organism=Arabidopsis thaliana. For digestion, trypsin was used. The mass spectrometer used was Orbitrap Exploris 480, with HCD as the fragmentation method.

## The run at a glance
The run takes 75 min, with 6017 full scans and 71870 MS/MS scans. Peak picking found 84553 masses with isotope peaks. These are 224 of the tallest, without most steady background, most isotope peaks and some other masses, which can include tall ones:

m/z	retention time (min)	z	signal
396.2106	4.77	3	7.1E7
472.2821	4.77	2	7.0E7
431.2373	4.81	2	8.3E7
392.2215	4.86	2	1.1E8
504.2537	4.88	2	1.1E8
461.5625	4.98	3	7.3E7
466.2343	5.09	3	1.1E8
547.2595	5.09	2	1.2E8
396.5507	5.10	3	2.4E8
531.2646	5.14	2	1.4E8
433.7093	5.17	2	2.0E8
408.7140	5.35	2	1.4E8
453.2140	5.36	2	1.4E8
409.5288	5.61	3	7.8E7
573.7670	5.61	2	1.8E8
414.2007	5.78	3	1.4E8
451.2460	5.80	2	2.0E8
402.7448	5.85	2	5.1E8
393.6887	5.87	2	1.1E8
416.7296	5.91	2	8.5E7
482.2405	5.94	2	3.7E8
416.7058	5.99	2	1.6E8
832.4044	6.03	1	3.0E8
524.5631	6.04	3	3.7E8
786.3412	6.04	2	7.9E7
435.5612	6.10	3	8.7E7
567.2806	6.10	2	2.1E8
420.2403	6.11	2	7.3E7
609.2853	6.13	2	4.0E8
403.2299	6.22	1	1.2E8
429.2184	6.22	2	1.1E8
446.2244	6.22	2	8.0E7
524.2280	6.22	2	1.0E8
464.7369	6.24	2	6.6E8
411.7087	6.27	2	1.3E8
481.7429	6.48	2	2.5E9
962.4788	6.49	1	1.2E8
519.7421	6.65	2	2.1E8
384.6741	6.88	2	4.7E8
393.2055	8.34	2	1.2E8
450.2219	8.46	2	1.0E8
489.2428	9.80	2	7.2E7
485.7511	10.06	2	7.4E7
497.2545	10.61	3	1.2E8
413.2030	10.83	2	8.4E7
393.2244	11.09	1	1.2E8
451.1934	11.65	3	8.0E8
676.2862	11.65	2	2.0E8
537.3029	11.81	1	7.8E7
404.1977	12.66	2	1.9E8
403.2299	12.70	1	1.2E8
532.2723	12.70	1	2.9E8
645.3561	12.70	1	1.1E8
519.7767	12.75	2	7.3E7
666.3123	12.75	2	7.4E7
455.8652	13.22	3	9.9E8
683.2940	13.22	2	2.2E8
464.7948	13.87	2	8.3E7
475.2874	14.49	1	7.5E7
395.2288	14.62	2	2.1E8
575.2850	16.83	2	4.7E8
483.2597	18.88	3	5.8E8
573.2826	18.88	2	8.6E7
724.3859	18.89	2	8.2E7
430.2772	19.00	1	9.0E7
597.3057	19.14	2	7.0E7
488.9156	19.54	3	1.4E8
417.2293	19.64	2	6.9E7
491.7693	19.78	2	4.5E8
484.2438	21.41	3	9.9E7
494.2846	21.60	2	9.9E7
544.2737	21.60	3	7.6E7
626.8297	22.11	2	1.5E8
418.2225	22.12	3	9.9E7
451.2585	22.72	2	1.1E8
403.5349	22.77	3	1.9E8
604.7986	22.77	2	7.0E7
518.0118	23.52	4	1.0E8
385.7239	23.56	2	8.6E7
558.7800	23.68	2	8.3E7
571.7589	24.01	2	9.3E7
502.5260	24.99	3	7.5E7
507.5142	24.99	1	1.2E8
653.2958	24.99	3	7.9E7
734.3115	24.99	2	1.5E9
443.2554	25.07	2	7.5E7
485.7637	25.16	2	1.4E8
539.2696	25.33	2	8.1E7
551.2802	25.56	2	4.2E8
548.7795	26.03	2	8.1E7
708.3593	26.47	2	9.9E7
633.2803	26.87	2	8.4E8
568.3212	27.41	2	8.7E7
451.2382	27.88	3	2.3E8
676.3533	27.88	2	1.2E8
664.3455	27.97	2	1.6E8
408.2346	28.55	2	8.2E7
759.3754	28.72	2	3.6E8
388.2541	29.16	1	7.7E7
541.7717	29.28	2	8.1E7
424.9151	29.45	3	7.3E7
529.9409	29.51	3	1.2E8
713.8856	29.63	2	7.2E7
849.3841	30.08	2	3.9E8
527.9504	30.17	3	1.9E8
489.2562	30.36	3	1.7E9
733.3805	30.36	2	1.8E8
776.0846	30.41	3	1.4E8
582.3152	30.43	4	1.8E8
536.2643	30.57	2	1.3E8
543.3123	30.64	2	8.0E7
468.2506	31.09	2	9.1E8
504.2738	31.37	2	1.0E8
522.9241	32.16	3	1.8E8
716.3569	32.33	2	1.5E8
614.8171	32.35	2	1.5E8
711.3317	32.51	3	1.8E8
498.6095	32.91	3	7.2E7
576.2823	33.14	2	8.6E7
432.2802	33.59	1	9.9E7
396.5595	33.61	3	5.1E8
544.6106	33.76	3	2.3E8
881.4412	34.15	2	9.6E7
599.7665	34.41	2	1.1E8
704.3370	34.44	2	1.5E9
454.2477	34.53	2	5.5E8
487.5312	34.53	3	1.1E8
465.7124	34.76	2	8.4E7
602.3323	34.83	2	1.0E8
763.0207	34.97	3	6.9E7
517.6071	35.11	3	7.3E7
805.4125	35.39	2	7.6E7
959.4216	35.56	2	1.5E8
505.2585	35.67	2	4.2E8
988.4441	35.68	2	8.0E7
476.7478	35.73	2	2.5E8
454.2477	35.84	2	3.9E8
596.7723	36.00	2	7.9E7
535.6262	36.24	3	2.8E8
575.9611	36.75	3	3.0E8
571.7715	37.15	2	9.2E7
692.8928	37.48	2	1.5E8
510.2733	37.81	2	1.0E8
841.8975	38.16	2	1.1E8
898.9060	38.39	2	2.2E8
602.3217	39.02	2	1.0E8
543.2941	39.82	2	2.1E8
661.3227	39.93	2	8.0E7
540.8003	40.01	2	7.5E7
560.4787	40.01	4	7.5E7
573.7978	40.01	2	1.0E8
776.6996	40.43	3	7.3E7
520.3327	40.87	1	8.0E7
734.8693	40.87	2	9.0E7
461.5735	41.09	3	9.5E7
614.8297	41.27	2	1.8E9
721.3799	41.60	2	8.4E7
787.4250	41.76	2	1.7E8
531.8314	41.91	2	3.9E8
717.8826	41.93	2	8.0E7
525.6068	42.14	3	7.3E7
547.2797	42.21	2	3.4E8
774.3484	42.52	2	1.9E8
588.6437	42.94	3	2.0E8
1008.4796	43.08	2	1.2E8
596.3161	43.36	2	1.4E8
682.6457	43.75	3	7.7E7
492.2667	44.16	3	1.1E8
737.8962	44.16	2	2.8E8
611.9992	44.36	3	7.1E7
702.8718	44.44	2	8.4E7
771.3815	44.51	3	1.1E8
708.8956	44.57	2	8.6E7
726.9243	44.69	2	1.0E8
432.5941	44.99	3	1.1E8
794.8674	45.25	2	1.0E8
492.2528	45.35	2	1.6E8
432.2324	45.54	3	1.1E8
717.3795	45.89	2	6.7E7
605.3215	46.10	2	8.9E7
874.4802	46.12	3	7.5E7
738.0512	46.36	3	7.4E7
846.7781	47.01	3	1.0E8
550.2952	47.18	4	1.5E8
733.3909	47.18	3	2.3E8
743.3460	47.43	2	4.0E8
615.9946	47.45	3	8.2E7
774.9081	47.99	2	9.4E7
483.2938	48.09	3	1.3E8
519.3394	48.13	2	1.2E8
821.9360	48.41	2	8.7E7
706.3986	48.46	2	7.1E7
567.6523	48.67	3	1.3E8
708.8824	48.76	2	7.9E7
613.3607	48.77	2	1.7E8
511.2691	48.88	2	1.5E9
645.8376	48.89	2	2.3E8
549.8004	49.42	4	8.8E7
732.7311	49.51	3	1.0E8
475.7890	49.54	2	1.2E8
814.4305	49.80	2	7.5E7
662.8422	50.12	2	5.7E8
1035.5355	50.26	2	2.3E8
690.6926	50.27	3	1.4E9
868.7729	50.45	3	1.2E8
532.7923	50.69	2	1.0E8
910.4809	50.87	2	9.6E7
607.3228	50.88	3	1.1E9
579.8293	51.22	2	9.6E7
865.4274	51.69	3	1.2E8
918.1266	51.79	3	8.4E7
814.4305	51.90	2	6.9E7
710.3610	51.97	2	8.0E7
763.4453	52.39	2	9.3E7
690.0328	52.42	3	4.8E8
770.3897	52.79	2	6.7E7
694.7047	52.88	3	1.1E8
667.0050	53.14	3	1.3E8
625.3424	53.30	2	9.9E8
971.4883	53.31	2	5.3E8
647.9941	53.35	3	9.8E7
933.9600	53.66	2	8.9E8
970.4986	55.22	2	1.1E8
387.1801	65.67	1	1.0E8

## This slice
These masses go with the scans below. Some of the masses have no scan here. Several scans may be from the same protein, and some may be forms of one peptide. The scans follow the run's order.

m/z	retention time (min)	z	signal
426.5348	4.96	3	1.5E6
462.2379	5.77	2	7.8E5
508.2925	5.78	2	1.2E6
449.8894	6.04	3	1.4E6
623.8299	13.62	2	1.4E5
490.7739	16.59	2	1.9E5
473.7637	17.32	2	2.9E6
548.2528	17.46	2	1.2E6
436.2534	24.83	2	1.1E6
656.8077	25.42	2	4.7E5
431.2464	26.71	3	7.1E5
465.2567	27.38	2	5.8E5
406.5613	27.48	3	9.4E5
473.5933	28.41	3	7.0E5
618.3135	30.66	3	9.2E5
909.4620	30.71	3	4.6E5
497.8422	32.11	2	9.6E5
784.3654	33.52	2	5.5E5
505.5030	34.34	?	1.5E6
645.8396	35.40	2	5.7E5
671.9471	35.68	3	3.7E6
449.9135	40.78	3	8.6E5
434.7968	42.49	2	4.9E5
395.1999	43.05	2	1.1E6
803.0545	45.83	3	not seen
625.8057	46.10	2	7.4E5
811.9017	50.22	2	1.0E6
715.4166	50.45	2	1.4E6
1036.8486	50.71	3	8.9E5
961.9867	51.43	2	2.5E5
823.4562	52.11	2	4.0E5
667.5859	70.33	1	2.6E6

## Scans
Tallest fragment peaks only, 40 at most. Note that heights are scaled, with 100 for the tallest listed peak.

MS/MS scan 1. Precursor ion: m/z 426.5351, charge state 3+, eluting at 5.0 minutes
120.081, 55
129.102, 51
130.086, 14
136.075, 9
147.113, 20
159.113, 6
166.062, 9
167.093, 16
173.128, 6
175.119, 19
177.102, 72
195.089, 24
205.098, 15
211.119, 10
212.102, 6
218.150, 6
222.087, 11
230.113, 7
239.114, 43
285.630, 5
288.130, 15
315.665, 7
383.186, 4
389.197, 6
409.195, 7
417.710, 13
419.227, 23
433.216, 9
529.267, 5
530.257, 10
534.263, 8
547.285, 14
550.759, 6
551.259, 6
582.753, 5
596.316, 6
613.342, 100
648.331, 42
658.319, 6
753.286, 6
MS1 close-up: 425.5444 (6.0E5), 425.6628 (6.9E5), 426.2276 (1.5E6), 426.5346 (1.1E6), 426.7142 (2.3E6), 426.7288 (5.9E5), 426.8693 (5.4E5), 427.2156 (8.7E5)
Peptide call: IM[+15.9949]RDPDTGNSR
Confidence: strong
Source protein: Splicing factor 3B subunit 4 (AT9943_LOCUS7050, A0A7G2E980)
Peaks accounted for:
y1 175.12
y4 433.22
y5 534.26
y10-CH4SO++ 550.76
y10-CH4SO++ iso1 551.26
y10++ 582.75

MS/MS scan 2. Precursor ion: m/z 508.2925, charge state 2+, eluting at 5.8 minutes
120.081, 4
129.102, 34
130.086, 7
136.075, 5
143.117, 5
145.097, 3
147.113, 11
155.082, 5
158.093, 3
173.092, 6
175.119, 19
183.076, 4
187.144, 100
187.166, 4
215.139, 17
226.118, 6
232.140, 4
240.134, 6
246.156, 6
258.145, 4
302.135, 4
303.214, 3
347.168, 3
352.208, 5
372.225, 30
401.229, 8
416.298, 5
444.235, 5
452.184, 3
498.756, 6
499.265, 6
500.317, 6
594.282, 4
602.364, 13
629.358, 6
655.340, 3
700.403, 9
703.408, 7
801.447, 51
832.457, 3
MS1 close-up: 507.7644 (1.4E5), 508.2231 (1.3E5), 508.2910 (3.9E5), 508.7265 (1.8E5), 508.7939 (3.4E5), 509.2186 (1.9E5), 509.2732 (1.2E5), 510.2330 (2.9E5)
Peptide call: TITAEKPQK
Confidence: very strong
Source protein: Phototropin-1 (PHOT1, O48963)
Peaks accounted for:
y1-H2O 129.10
y1-NH3 130.09
internal TA-CO 145.10
y1 147.11
internal TA-H2O 155.08
internal TA 173.09
a2 187.14
b2 215.14
internal PQ 226.12
y2-NH3 258.15
internal TAE 302.14
y3 372.23
y7++ 401.23
y4 500.32
y5 629.36
y6 700.40
y7 801.45

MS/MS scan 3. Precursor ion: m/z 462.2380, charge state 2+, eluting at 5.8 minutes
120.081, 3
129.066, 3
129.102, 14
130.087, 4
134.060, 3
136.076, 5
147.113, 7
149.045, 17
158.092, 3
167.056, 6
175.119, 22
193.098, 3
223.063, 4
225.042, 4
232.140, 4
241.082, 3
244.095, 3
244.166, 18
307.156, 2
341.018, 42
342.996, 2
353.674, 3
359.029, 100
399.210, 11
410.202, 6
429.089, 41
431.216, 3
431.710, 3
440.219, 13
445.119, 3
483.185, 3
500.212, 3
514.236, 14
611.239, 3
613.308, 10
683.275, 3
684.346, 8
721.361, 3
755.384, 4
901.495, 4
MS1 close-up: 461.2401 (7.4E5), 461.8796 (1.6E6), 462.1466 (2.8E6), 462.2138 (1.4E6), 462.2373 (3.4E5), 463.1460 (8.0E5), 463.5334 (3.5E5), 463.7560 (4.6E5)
Peptide call: GSDSFKGPK selected as M+1
Confidence: very weak
Also possible: KGGTSFGNR - very weak
Source protein: Putative ion channel POLLUX-like 1 (At5g02940, Q8VZM7), if the peptide is right
Peaks accounted for (first sequence):
imm(F) 120.08
y1-H2O 129.10
y1-NH3 130.09
y1 147.11
y2 244.17

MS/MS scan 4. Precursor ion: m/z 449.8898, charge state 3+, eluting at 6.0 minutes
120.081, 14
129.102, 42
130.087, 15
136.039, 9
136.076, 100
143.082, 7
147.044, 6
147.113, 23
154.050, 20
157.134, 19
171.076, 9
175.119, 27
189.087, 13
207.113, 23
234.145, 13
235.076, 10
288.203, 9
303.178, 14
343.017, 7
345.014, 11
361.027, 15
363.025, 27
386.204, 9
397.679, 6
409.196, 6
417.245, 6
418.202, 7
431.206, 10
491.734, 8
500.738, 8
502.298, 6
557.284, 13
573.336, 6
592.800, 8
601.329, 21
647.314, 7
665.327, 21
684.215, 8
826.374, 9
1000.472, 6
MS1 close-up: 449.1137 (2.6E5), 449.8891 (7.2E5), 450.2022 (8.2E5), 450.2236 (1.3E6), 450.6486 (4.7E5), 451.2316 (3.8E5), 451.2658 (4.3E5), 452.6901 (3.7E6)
Peptide call: YAIEEHNKESK
Confidence: very strong
Source protein: Cysteine proteinase inhibitor 4 (CYS4, Q84WT8)
Peaks accounted for:
y1-H2O 129.10
y1-NH3 130.09
imm(Y) 136.08
y1 147.11
a2 207.11
y2 234.15
y8-H2O++ 491.73
y8++ 500.74
y9++ 557.28
y10++ 592.80
y8 1000.47

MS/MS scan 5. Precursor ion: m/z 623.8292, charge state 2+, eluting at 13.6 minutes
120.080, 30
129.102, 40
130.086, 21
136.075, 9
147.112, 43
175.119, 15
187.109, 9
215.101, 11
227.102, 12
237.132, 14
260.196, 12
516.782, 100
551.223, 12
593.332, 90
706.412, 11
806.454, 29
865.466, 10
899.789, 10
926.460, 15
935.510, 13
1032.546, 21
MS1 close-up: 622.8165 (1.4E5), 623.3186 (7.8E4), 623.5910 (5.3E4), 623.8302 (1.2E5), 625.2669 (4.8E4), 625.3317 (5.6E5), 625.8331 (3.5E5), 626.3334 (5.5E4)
Peptide call: VDPETSKETLK
Confidence: very strong
Source protein: Long-chain-fatty-acid--[acyl-carrier-protein] ligase AEE15, chloroplastic (AAE15, Q8W471)
Peaks accounted for:
y1-H2O 129.10
y1-NH3 130.09
y1 147.11
a2 187.11
b2 215.10
internal PE 227.10
y2 260.20
y9++ 516.78
y7 806.45
y8 935.51
y9 1032.55

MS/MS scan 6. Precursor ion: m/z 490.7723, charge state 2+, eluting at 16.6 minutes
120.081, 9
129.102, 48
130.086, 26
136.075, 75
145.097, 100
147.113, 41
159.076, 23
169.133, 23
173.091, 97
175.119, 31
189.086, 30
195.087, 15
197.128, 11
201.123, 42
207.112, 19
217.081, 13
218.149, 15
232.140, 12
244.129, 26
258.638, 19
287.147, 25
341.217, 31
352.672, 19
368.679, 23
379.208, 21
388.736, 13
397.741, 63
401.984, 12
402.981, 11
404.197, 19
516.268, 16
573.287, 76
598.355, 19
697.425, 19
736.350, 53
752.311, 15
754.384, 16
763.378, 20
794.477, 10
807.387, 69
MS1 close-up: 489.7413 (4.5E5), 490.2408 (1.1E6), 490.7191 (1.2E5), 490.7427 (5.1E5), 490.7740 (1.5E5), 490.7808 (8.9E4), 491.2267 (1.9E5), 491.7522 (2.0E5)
Peptide call: DAPVEKPPK
Confidence: very strong
Source protein: Large ribosomal subunit protein eL6x (RPL6C, Q9C9C5) (or a close relative)
Peaks accounted for:
y1-H2O 129.10
y1-NH3 130.09
y1 147.11
a2 159.08
y3 341.22
y7-H2O++ 388.74
y7++ 397.74
y5 598.36
y6 697.43
y7 794.48

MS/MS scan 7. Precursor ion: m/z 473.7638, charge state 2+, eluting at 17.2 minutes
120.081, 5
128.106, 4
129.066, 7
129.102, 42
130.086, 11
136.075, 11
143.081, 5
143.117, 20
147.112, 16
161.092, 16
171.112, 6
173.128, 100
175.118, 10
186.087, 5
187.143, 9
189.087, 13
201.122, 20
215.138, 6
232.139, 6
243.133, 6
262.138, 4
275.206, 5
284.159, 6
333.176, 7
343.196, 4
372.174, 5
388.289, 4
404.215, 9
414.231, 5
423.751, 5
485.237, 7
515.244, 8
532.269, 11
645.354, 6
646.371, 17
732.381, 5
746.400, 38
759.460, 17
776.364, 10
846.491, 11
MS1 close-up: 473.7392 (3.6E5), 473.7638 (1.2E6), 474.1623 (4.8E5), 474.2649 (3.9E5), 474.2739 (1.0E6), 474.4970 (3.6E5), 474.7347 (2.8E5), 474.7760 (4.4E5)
Peptide call: TVTIQAADK
Confidence: very strong
Source protein: Large ribosomal subunit protein eL28z (RPL28A, O82204)
Peaks accounted for:
y1-H2O 129.10
y1-NH3 130.09
internal AA 143.08
y1 147.11
a2 173.13
internal TI-CO 187.14
b2 201.12
internal TI 215.14
y2 262.14
b3-H2O 284.16
y3 333.18
internal TIQ 343.20
y4 404.22
y8-H2O++ 414.23
y5-NH3 515.24
y5 532.27
y6 645.35
y7 746.40

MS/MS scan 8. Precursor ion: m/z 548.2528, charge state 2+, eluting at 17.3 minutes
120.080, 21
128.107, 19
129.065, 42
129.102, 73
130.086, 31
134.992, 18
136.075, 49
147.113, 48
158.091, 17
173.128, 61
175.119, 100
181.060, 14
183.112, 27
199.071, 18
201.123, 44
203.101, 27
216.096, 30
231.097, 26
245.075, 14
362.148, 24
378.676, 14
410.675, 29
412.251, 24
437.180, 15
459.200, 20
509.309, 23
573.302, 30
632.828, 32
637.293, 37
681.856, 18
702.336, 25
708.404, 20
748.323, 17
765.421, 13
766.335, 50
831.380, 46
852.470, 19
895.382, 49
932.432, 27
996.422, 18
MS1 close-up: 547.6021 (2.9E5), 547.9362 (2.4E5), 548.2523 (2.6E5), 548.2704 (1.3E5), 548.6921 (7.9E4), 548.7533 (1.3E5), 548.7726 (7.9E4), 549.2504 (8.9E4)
Peptide call: VTEESLM[+15.9949]DR
Confidence: very strong
Source protein: Alpha/beta-Hydrolases superfamily protein (At3g47560, F4JBL2)
Peaks accounted for:
y1-NH3 158.09
a2 173.13
y1 175.12
b2-H2O 183.11
b2 201.12
y3 437.18
b4 459.20
y5 637.29
y6-CH4SO 702.34
y6-H2O 748.32
y6 766.34
y7-CH4SO 831.38
y7 895.38
y8-CH4SO 932.43
y8 996.42

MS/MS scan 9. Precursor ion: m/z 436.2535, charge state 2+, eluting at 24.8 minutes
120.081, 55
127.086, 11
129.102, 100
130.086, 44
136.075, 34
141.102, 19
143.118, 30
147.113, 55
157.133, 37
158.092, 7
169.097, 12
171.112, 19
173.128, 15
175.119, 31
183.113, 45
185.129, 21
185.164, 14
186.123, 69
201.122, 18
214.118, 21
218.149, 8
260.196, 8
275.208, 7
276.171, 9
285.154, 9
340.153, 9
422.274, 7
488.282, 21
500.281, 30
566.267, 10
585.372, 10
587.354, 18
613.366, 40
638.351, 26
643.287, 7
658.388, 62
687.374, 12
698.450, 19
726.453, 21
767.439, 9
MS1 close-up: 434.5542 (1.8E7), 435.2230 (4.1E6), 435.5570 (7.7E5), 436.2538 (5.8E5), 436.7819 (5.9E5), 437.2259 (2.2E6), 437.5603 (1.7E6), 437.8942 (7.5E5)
Peptide call: NVAVAIER
Confidence: very strong
Source protein: Alpha/beta-Hydrolases superfamily protein (At3g47560, F4JBL2)
Peaks accounted for:
y1-NH3 158.09
y1 175.12
a2 186.12
b2 214.12
b3 285.15
y4 488.28
y5 587.35
y6 658.39

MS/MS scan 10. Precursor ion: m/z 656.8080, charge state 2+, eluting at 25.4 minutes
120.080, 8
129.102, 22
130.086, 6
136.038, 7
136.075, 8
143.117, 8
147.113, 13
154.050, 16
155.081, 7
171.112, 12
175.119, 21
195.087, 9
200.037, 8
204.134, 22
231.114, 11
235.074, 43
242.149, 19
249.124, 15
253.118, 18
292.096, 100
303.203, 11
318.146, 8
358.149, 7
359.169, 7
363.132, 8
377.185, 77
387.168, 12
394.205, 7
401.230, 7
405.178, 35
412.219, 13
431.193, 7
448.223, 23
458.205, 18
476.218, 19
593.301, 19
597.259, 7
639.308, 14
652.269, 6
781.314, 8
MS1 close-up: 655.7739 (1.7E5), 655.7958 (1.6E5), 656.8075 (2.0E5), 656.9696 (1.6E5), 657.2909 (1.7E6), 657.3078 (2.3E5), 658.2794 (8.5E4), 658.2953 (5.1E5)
Peptide call: EFETQM[+15.9949]EVVGK
Confidence: strong
Source protein: Probable inactive receptor kinase At2g26730 (At2g26730, O48788)
Peaks accounted for:
imm(F) 120.08
y1-H2O 129.10
y1-NH3 130.09
y1 147.11
y2 204.13
a2 249.12
y3 303.20

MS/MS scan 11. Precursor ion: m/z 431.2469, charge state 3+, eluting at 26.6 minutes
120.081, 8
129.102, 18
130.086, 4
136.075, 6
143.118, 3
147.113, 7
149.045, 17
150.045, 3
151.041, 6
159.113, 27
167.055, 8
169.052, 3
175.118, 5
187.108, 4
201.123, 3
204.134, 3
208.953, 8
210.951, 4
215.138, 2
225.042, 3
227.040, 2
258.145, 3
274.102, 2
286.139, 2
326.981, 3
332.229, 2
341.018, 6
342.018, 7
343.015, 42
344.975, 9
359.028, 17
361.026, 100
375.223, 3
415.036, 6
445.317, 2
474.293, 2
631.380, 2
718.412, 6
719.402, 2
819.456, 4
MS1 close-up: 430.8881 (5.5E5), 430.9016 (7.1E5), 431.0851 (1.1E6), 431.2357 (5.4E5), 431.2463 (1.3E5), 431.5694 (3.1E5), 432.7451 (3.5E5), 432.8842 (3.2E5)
Peptide call: IKNYEAVVVEK
Confidence: strong
Source protein: Cysteine proteinase inhibitor 4 (CYS4, Q84WT8)
Peaks accounted for:
y1-H2O 129.10
y1-NH3 130.09
imm(Y) 136.08
y1 147.11
y2-H2O 258.15
y3 375.22
y4 474.29

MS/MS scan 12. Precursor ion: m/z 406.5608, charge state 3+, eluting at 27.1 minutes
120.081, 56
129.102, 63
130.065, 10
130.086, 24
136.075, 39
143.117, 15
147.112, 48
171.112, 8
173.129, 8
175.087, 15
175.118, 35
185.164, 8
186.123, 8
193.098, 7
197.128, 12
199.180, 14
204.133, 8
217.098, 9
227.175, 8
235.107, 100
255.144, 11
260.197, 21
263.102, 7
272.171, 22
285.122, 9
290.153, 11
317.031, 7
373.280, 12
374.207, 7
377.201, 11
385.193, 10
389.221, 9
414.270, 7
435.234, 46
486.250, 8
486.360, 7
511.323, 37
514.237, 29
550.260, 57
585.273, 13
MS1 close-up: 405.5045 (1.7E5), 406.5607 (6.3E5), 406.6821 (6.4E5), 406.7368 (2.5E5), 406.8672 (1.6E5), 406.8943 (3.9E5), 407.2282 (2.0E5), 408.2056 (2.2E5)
Peptide call: NRNEAM[+15.9949]LLLK
Confidence: very strong
Source protein: Protein RETICULATA-RELATED 4, chloroplastic (RER4, Q94CJ5)
Peaks accounted for:
y1-H2O 129.10
y1-NH3 130.09
y1 147.11
b3++ 193.10
y2 260.20
y3 373.28
internal M[+15.9949]LL 374.21
b3 385.19
y4 486.36
b4 514.24
b5 585.27

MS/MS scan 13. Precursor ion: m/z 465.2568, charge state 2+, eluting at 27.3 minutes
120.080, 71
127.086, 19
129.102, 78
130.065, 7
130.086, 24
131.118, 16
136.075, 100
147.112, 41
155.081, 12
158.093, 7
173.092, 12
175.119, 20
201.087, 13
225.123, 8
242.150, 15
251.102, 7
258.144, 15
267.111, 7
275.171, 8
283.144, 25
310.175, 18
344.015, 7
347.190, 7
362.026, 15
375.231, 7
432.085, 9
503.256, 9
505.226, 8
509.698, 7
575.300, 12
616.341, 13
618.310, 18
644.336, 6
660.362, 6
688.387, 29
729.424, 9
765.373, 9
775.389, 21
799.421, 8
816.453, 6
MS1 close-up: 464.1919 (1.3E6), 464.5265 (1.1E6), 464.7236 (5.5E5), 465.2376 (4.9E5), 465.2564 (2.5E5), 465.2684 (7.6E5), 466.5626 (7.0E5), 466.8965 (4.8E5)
Peptide call: AEIIDVNR
Confidence: strong
Source protein: Activator of Hsp90 ATPase AHSA1-like N-terminal domain-containing protein (At5g58110, A0A178UFG4)
Peaks accounted for:
y1-NH3 158.09
a2 173.09
y1 175.12
b2 201.09
y4 503.26
y5 616.34
y6 729.42

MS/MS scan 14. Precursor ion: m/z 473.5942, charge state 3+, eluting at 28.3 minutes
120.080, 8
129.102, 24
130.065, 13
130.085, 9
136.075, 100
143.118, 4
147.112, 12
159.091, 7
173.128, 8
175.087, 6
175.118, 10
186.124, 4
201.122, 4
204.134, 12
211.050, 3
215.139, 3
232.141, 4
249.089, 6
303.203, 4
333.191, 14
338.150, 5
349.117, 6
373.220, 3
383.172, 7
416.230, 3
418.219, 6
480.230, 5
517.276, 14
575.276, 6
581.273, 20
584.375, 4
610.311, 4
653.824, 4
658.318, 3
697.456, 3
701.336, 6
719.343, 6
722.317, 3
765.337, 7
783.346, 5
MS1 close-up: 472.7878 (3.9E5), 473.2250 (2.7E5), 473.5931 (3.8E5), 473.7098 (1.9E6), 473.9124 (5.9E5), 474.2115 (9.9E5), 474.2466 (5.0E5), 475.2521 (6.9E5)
Peptide call: KQTLLLM[+15.9949]SDTPR
Confidence: strong
Source protein: Putative ion channel POLLUX-like 1 (At5g02940, Q8VZM7)
Peaks accounted for:
b2-H2O++ 120.08
y1 175.12
y3 373.22
y5 575.28
b5 584.38
y6-CH4SO 658.32
b6 697.46
y6 722.32

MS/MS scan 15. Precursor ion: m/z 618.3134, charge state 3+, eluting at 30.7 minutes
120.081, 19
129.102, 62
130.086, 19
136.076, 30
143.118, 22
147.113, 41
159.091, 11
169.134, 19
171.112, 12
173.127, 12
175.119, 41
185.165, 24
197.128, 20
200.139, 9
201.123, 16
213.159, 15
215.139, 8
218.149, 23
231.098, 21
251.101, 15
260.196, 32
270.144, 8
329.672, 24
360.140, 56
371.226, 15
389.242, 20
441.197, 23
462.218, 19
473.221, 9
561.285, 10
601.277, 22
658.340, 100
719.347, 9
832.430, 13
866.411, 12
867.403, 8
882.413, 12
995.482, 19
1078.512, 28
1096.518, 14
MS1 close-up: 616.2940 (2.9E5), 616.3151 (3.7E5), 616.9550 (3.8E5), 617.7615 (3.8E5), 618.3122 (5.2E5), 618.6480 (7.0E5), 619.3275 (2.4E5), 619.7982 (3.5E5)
Peptide call: VLTVHGSGDETVPVEDAK
Confidence: strong
Source protein: Alpha/beta-Hydrolases superfamily protein (At3g47560, F4JBL2)
Peaks accounted for:
y1-H2O 129.10
y1-NH3 130.09
y1 147.11
a2 185.17
y2-H2O 200.14
y2-NH3 201.12
b2 213.16
y2 218.15
y6++ 329.67
internal PVED 441.20
y4 462.22
y5 561.29
y6 658.34
b10 995.48
b11-H2O 1078.51
b11 1096.52

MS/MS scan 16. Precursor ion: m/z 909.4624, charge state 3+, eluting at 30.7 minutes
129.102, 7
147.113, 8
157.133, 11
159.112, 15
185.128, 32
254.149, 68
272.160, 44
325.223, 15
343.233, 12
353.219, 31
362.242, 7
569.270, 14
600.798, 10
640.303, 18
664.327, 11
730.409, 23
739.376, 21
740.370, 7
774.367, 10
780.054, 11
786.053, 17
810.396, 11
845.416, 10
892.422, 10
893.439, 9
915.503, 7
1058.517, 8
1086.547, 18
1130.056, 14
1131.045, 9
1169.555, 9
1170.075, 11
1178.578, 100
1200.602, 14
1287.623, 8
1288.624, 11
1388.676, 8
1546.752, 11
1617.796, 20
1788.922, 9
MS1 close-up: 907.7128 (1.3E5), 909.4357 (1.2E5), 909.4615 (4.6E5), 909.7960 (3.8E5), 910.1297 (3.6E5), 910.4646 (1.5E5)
Peptide call: LASVPSGGGGGVAVASATSGGGGGGGAPAAESKK
Confidence: strong
Source protein: hypothetical protein (AT9943_LOCUS7855, A0A5S9X1S0)
Peaks accounted for:
y1-H2O 129.10
y1 147.11
a2 157.13
b2 185.13
b3-H2O 254.15
b3 272.16
b4-H2O 353.22
y3 362.24
y15++ 600.80
y7 730.41
y10 915.50
y13 1086.55
y29++ 1130.06
y30-H2O++ 1169.56
y30-NH3++ 1170.08
y30++ 1178.58
y15 1200.60
y16 1287.62
y16 iso1 1288.62
y17 1388.68
y19 1546.75
y20 1617.80

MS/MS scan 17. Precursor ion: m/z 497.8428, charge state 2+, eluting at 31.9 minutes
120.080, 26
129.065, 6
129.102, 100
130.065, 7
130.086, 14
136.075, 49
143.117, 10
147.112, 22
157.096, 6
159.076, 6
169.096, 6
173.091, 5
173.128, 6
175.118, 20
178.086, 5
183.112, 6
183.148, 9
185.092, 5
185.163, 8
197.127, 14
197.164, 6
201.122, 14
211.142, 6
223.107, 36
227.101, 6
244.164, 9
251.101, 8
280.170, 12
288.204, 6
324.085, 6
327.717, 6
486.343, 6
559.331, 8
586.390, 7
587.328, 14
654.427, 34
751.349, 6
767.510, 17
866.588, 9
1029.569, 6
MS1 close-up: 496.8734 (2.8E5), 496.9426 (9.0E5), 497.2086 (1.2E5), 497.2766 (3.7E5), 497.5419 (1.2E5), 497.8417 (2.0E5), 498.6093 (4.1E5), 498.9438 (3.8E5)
Peptide call: KVLPAVIVR
Confidence: very strong
Source protein: Large ribosomal subunit protein uL14x/uL14z/uL14y (RPL23A, P49690)
Peaks accounted for:
y1 175.12
b2-NH3 211.14
y6++ 327.72
y4 486.34
y6 654.43
y7 767.51

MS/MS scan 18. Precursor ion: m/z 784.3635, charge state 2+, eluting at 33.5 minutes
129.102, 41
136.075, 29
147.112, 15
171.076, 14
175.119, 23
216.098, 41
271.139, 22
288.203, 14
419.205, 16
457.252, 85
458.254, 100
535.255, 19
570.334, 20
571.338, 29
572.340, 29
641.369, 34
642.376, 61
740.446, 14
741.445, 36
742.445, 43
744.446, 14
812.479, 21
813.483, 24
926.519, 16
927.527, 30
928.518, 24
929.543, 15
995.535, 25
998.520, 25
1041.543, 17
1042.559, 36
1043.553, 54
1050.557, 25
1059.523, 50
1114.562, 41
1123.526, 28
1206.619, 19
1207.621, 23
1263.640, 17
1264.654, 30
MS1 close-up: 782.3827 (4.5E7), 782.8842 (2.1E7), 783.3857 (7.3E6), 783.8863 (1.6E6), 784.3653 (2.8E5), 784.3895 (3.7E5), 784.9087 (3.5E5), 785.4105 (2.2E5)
Peptide call: SQQTPIFM[+15.9949]AEPM[+15.9949]R
Confidence: strong
Source protein: Phototropin-1 (PHOT1, O48963)
Peaks accounted for:
y1 175.12
b2 216.10
y3 419.21
y9-CH4SO 1059.52
y9 1123.53

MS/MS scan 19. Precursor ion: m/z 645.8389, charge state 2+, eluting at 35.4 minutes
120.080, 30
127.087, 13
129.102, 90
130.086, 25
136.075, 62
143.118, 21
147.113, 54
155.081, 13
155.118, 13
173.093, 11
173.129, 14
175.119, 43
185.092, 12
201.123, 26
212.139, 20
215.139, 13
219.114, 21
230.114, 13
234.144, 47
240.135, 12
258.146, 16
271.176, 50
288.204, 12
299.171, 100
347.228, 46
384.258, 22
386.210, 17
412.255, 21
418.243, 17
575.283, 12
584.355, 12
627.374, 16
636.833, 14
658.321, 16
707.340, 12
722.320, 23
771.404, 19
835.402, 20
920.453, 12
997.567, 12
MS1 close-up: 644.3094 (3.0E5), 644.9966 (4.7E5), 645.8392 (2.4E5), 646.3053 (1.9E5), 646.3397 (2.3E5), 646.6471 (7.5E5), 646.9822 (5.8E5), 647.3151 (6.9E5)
Relative to scan 14, the neutral mass is about 128.10 Da lighter. The peaks in common include scan 14's y1, y5 and y6.
Peptide call: QTLLLM[+15.9949]SDTPR
Confidence: strong
Source protein: Putative ion channel POLLUX-like 1 (At5g02940, Q8VZM7)
Peaks accounted for:
y1 175.12
b2 230.11
y5 575.28
precursor-H2O++ 636.83
y6-CH4SO 658.32
y6 722.32
y7-CH4SO 771.40
y7 835.40
y9-CH4SO 997.57

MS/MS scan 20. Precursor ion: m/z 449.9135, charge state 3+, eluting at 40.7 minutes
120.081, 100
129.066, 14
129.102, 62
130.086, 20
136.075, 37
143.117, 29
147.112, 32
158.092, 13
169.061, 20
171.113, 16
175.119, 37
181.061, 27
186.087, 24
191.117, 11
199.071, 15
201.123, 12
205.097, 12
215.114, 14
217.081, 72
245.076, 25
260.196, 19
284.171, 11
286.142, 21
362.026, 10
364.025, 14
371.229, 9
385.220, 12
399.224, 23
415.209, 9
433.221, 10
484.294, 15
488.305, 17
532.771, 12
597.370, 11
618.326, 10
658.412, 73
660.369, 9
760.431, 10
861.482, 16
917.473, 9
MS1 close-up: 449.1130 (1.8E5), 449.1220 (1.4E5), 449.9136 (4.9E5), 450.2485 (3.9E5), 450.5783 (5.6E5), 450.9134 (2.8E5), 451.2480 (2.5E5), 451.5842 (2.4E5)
Peptide call: LGLFEQELKDR
Confidence: very strong
Source protein: Activator of Hsp90 ATPase AHSA1-like N-terminal domain-containing protein (At5g58110, A0A178UFG4)
Peaks accounted for:
imm(F) 120.08
a2 143.12
y1-NH3 158.09
b2 171.11
y1 175.12
internal ELK 371.23
y8++ 532.77
y5 660.37
y7 917.47

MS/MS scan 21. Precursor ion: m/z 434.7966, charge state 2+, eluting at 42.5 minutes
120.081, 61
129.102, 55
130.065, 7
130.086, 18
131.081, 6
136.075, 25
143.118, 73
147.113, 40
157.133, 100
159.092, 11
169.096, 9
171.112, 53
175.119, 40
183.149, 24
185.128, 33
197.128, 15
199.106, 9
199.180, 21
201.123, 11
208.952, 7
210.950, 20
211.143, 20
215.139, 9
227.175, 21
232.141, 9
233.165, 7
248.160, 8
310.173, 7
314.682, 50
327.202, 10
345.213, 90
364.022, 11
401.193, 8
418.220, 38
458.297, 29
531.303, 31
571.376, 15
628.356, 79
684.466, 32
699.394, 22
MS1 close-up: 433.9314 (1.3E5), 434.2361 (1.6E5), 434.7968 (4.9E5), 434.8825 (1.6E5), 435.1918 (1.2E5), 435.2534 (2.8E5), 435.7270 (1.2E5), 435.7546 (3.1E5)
Peptide call: AIIILPTK
Confidence: very strong
Source protein: Putative ion channel POLLUX-like 1 (At5g02940, Q8VZM7) (or a close relative)
Peaks accounted for:
y1-H2O 129.10
y1-NH3 130.09
y1 147.11
a2 157.13
b2 185.13
y2 248.16
y3-H2O 327.20
y3 345.21
y4 458.30
y5 571.38
y6 684.47
Probable co-eluting peptide: GLAPLWGR (2+, m/z 435.25): b2 171.11, y1 175.12, y2 232.14, y3 418.22, y4 531.30, y5 628.36, y6 699.39

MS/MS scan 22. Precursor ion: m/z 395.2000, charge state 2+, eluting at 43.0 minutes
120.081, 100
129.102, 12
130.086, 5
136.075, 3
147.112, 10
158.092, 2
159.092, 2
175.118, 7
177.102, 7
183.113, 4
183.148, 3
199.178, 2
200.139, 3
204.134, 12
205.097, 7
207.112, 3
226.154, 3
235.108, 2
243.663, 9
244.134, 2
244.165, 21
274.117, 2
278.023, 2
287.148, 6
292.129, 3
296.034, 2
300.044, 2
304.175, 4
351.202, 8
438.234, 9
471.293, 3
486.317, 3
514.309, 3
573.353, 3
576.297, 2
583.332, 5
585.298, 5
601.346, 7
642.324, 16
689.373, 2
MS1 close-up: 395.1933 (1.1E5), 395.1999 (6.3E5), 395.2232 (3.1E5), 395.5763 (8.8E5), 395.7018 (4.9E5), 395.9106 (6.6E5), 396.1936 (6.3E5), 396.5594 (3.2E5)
Peptide call: FGFSFGK
Confidence: very strong
Source protein: Chlorophyll a-b binding protein CP29.3, chloroplastic (LHCB4.3, Q9S7W1)
Peaks accounted for:
imm(F) 120.08
y1-H2O 129.10
y1-NH3 130.09
y1 147.11
a2 177.10
y2 204.13
b2 205.10
internal FS-CO 207.11
internal FS 235.11
internal GFS-H2O 274.12
internal GFS 292.13
y3 351.20
y4 438.23
y5 585.30
y6 642.32

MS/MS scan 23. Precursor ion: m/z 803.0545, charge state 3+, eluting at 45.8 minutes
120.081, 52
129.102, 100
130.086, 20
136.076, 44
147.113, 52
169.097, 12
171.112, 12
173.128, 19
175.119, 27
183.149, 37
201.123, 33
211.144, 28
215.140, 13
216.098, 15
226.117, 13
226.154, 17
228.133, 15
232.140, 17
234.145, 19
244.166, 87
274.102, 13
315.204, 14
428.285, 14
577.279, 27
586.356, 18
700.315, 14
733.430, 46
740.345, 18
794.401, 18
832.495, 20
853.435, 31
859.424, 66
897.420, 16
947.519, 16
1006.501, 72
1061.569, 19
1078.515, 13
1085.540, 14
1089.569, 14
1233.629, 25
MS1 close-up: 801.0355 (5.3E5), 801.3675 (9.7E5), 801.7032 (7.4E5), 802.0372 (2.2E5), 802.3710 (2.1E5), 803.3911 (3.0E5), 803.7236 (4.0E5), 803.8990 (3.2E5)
Peptide call: LPDGM[+15.9949]KPSELDM[+15.9949]NDVFGLTAPK
Confidence: strong
Source protein: Cytochrome P450 84A1 (CYP84A1, Q42600)
Peaks accounted for:
imm(F) 120.08
y1-H2O 129.10
y1-NH3 130.09
y1 147.11
a2 183.15
b2 211.14
y2-H2O 226.15
y2 244.17
y3 315.20
y6 586.36
y7 733.43
y8 832.50
y9 947.52
y10 1061.57

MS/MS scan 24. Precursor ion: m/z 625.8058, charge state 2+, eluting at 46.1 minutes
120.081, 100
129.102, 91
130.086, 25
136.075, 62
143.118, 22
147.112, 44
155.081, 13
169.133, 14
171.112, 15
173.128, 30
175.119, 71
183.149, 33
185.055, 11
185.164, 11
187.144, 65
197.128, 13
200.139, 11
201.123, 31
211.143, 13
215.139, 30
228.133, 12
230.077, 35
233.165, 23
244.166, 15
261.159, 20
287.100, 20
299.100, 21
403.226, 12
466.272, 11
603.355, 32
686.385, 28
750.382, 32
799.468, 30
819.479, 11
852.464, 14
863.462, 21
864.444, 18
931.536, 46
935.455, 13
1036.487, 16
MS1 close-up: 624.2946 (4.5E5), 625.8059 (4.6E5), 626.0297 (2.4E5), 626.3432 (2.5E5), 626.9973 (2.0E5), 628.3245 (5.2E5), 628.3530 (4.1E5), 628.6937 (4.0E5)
Peptide call: DNSALM[+15.9949]SILDR
Confidence: very strong
Source protein: Vacuolar-sorting protein BRO1 (BRO1, F4HXZ1)
Peaks accounted for:
y1 175.12
b2 230.08
b3-H2O 299.10
y3 403.23
y5 603.36
y6-CH4SO 686.39
y6 750.38
y7-CH4SO 799.47
y7 863.46

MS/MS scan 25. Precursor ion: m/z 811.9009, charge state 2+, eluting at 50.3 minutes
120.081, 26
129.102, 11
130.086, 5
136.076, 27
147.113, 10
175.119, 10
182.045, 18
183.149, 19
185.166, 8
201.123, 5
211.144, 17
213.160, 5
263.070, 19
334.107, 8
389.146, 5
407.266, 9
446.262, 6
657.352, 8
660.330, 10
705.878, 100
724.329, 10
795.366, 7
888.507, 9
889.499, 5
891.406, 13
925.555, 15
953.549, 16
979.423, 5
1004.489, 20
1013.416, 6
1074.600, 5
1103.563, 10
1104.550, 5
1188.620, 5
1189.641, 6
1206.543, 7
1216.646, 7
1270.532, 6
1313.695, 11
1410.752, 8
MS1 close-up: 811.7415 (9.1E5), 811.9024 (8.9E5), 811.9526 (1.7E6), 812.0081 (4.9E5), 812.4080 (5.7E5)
Peptide call: DM[+15.9949]ATNSVTELVEAVK
Confidence: strong
Source protein: Phototropin-1 (PHOT1, O48963)
Peaks accounted for:
y1-H2O 129.10
y1-NH3 130.09
y1 147.11
b2 263.07
b3 334.11
y4 446.26
y8 888.51
y10 1074.60

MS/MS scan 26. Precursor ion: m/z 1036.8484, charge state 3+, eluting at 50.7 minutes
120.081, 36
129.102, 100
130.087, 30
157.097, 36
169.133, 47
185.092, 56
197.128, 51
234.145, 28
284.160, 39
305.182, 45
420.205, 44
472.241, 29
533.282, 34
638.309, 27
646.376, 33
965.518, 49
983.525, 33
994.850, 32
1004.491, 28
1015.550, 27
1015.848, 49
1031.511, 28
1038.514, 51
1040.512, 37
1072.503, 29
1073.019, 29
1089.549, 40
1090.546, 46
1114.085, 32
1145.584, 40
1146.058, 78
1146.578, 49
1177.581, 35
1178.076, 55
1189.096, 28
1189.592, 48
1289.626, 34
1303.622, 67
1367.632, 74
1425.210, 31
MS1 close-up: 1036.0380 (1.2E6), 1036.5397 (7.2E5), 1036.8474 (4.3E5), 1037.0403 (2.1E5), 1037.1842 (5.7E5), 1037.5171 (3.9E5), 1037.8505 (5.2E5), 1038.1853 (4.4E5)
Peptide call: VPSPSSLSPLPAFSM[+15.9949]VKPMNM[+31.9898]TDILDASK
Confidence: very weak
Also possible: VPSPSSLSPLPAFSM[+15.9949]VKPM[+31.9898]NMTDILDASK - very weak
Source protein: Vacuolar-sorting protein BRO1 (BRO1, F4HXZ1), if the peptide is right
Peaks accounted for (first sequence):
imm(F) 120.08
y1-H2O 129.10
y1-NH3 130.09
a2 169.13
b2 197.13
y2 234.15
b3 284.16
y3 305.18
y4 420.21
internal PSSLS 472.24
y6 646.38
b10 965.52
y19-CH4SO++ 1040.51
y19++ 1072.50
y21++ 1177.58
y21++ iso1 1178.08
y12 1367.63

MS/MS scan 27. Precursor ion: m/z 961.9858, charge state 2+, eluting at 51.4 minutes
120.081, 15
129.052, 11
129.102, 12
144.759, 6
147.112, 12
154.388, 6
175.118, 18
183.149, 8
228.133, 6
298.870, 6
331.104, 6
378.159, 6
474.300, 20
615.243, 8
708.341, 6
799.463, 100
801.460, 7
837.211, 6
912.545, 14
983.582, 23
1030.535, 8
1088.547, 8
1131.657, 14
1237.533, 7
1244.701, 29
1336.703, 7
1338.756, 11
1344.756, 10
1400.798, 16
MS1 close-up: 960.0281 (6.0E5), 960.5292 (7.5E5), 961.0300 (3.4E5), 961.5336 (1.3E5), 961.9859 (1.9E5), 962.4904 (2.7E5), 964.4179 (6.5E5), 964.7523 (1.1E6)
Peptide call: GSGM[+15.9949]SSGVNFAIPIDTVVR
Confidence: strong
Source protein: Protease Do-like 5, chloroplastic (DEGP5, Q9SEL7)
Peaks accounted for:
imm(F) 120.08
y1 175.12
b4-H2O 331.10
y4 474.30
y7 799.46
y8 912.55
y9 983.58
y11 1244.70

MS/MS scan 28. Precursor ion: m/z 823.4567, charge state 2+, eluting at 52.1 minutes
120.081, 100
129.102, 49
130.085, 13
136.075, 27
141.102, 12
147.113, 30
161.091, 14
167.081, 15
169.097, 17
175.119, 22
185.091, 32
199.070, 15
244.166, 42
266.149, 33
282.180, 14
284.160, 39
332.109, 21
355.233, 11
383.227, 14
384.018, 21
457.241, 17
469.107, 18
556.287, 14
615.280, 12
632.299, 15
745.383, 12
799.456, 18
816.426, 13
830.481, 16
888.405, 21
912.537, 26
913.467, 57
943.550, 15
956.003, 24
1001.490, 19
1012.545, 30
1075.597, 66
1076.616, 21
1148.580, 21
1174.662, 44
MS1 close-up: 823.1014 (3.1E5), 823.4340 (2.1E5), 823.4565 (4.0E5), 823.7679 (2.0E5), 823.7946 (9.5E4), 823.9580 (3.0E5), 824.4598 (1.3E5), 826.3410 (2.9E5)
Peptide call: TSPSVVYIEAIELPK
Confidence: strong
Source protein: Protease Do-like 5, chloroplastic (DEGP5, Q9SEL7)
Peaks accounted for:
y1-H2O 129.10
y1-NH3 130.09
imm(Y) 136.08
y1 147.11
a2 161.09
y2 244.17
internal PSV-H2O 266.15
internal PSV 284.16
internal PSVV 383.23
y7 799.46
y8 912.54
y9 1075.60
y10 1174.66

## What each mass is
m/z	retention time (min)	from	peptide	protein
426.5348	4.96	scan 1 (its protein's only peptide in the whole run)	IM[+15.9949]RDPDTGNSR	Splicing factor 3B subunit 4 (A0A7G2E980) (rests on one peptide)
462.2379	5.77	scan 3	GSDSFKGPK selected as M+1 (only a guess)	At5g02940, if the peptide is right
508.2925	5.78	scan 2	TITAEKPQK	PHOT1
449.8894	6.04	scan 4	YAIEEHNKESK	CYS4
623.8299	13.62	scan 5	VDPETSKETLK	AAE15
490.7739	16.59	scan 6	DAPVEKPPK	RPL6C (or a close relative)
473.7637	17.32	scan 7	TVTIQAADK	RPL28A
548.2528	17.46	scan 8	VTEESLM[+15.9949]DR	Alpha/beta-Hydrolases superfamily protein (F4JBL2)
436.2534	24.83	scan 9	NVAVAIER	Alpha/beta-Hydrolases superfamily protein (F4JBL2)
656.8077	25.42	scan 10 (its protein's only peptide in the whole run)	EFETQM[+15.9949]EVVGK	At2g26730 (rests on one peptide)
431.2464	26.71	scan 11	IKNYEAVVVEK	CYS4
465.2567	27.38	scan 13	AEIIDVNR	Activator of Hsp90 ATPase AHSA1-like N-terminal domain-containing protein (A0A178UFG4)
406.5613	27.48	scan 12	NRNEAM[+15.9949]LLLK	RER4
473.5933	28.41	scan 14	KQTLLLM[+15.9949]SDTPR	At5g02940
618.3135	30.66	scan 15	VLTVHGSGDETVPVEDAK	Alpha/beta-Hydrolases superfamily protein (F4JBL2)
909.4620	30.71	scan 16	LASVPSGGGGGVAVASATSGGGGGGGAPAAESKK	hypothetical protein (A0A5S9X1S0)
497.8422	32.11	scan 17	KVLPAVIVR	RPL23A
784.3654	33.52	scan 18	SQQTPIFM[+15.9949]AEPM[+15.9949]R	PHOT1
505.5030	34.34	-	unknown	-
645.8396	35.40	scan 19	QTLLLM[+15.9949]SDTPR	At5g02940
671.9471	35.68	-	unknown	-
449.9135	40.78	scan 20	LGLFEQELKDR	Activator of Hsp90 ATPase AHSA1-like N-terminal domain-containing protein (A0A178UFG4)
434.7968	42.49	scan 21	AIIILPTK	At5g02940 (or a close relative)
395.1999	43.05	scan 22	FGFSFGK	LHCB4.3
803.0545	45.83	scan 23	LPDGM[+15.9949]KPSELDM[+15.9949]NDVFGLTAPK	CYP84A1
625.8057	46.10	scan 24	DNSALM[+15.9949]SILDR	BRO1
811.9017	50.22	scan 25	DM[+15.9949]ATNSVTELVEAVK	PHOT1
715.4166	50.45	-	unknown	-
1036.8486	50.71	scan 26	VPSPSSLSPLPAFSM[+15.9949]VKPMNM[+31.9898]TDILDASK (only a guess)	BRO1, if the peptide is right
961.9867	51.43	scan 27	GSGM[+15.9949]SSGVNFAIPIDTVVR	DEGP5
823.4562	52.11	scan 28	TSPSVVYIEAIELPK	DEGP5
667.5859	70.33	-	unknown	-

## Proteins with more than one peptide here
- Scans 2, 18 and 25: 3 peptides of Phototropin-1 (PHOT1, O48963). These scans cover residues 100-108, 330-344 and 835-847 of its 996 residues.
- Scans 4 and 11: 2 peptides of Cysteine proteinase inhibitor 4 (CYS4, Q84WT8). These scans cover residues 49-59 and 93-103 of its 117 residues.
- Scans 8, 9 and 15: 3 peptides of Alpha/beta-Hydrolases superfamily protein (At3g47560, F4JBL2). These scans cover residues 52-59, 226-234 and 252-269 of its 318 residues.
- Scans 13 and 20: 2 peptides of Activator of Hsp90 ATPase AHSA1-like N-terminal domain-containing protein (At5g58110, A0A178UFG4). These scans cover residues 88-95 and 186-196 of its 196 residues.
- Scans 14, 19 and 21: 3 peptides of Putative ion channel POLLUX-like 1 (At5g02940, Q8VZM7). These scans cover residues 294-305 and 347-354 of its 813 residues. 1 of the peptides could also come from a close relative. Scan 3 may belong here too.
- Scans 27 and 28: 2 peptides of Protease Do-like 5, chloroplastic (DEGP5, Q9SEL7). These scans cover residues 98-112 and 289-307 of its 323 residues.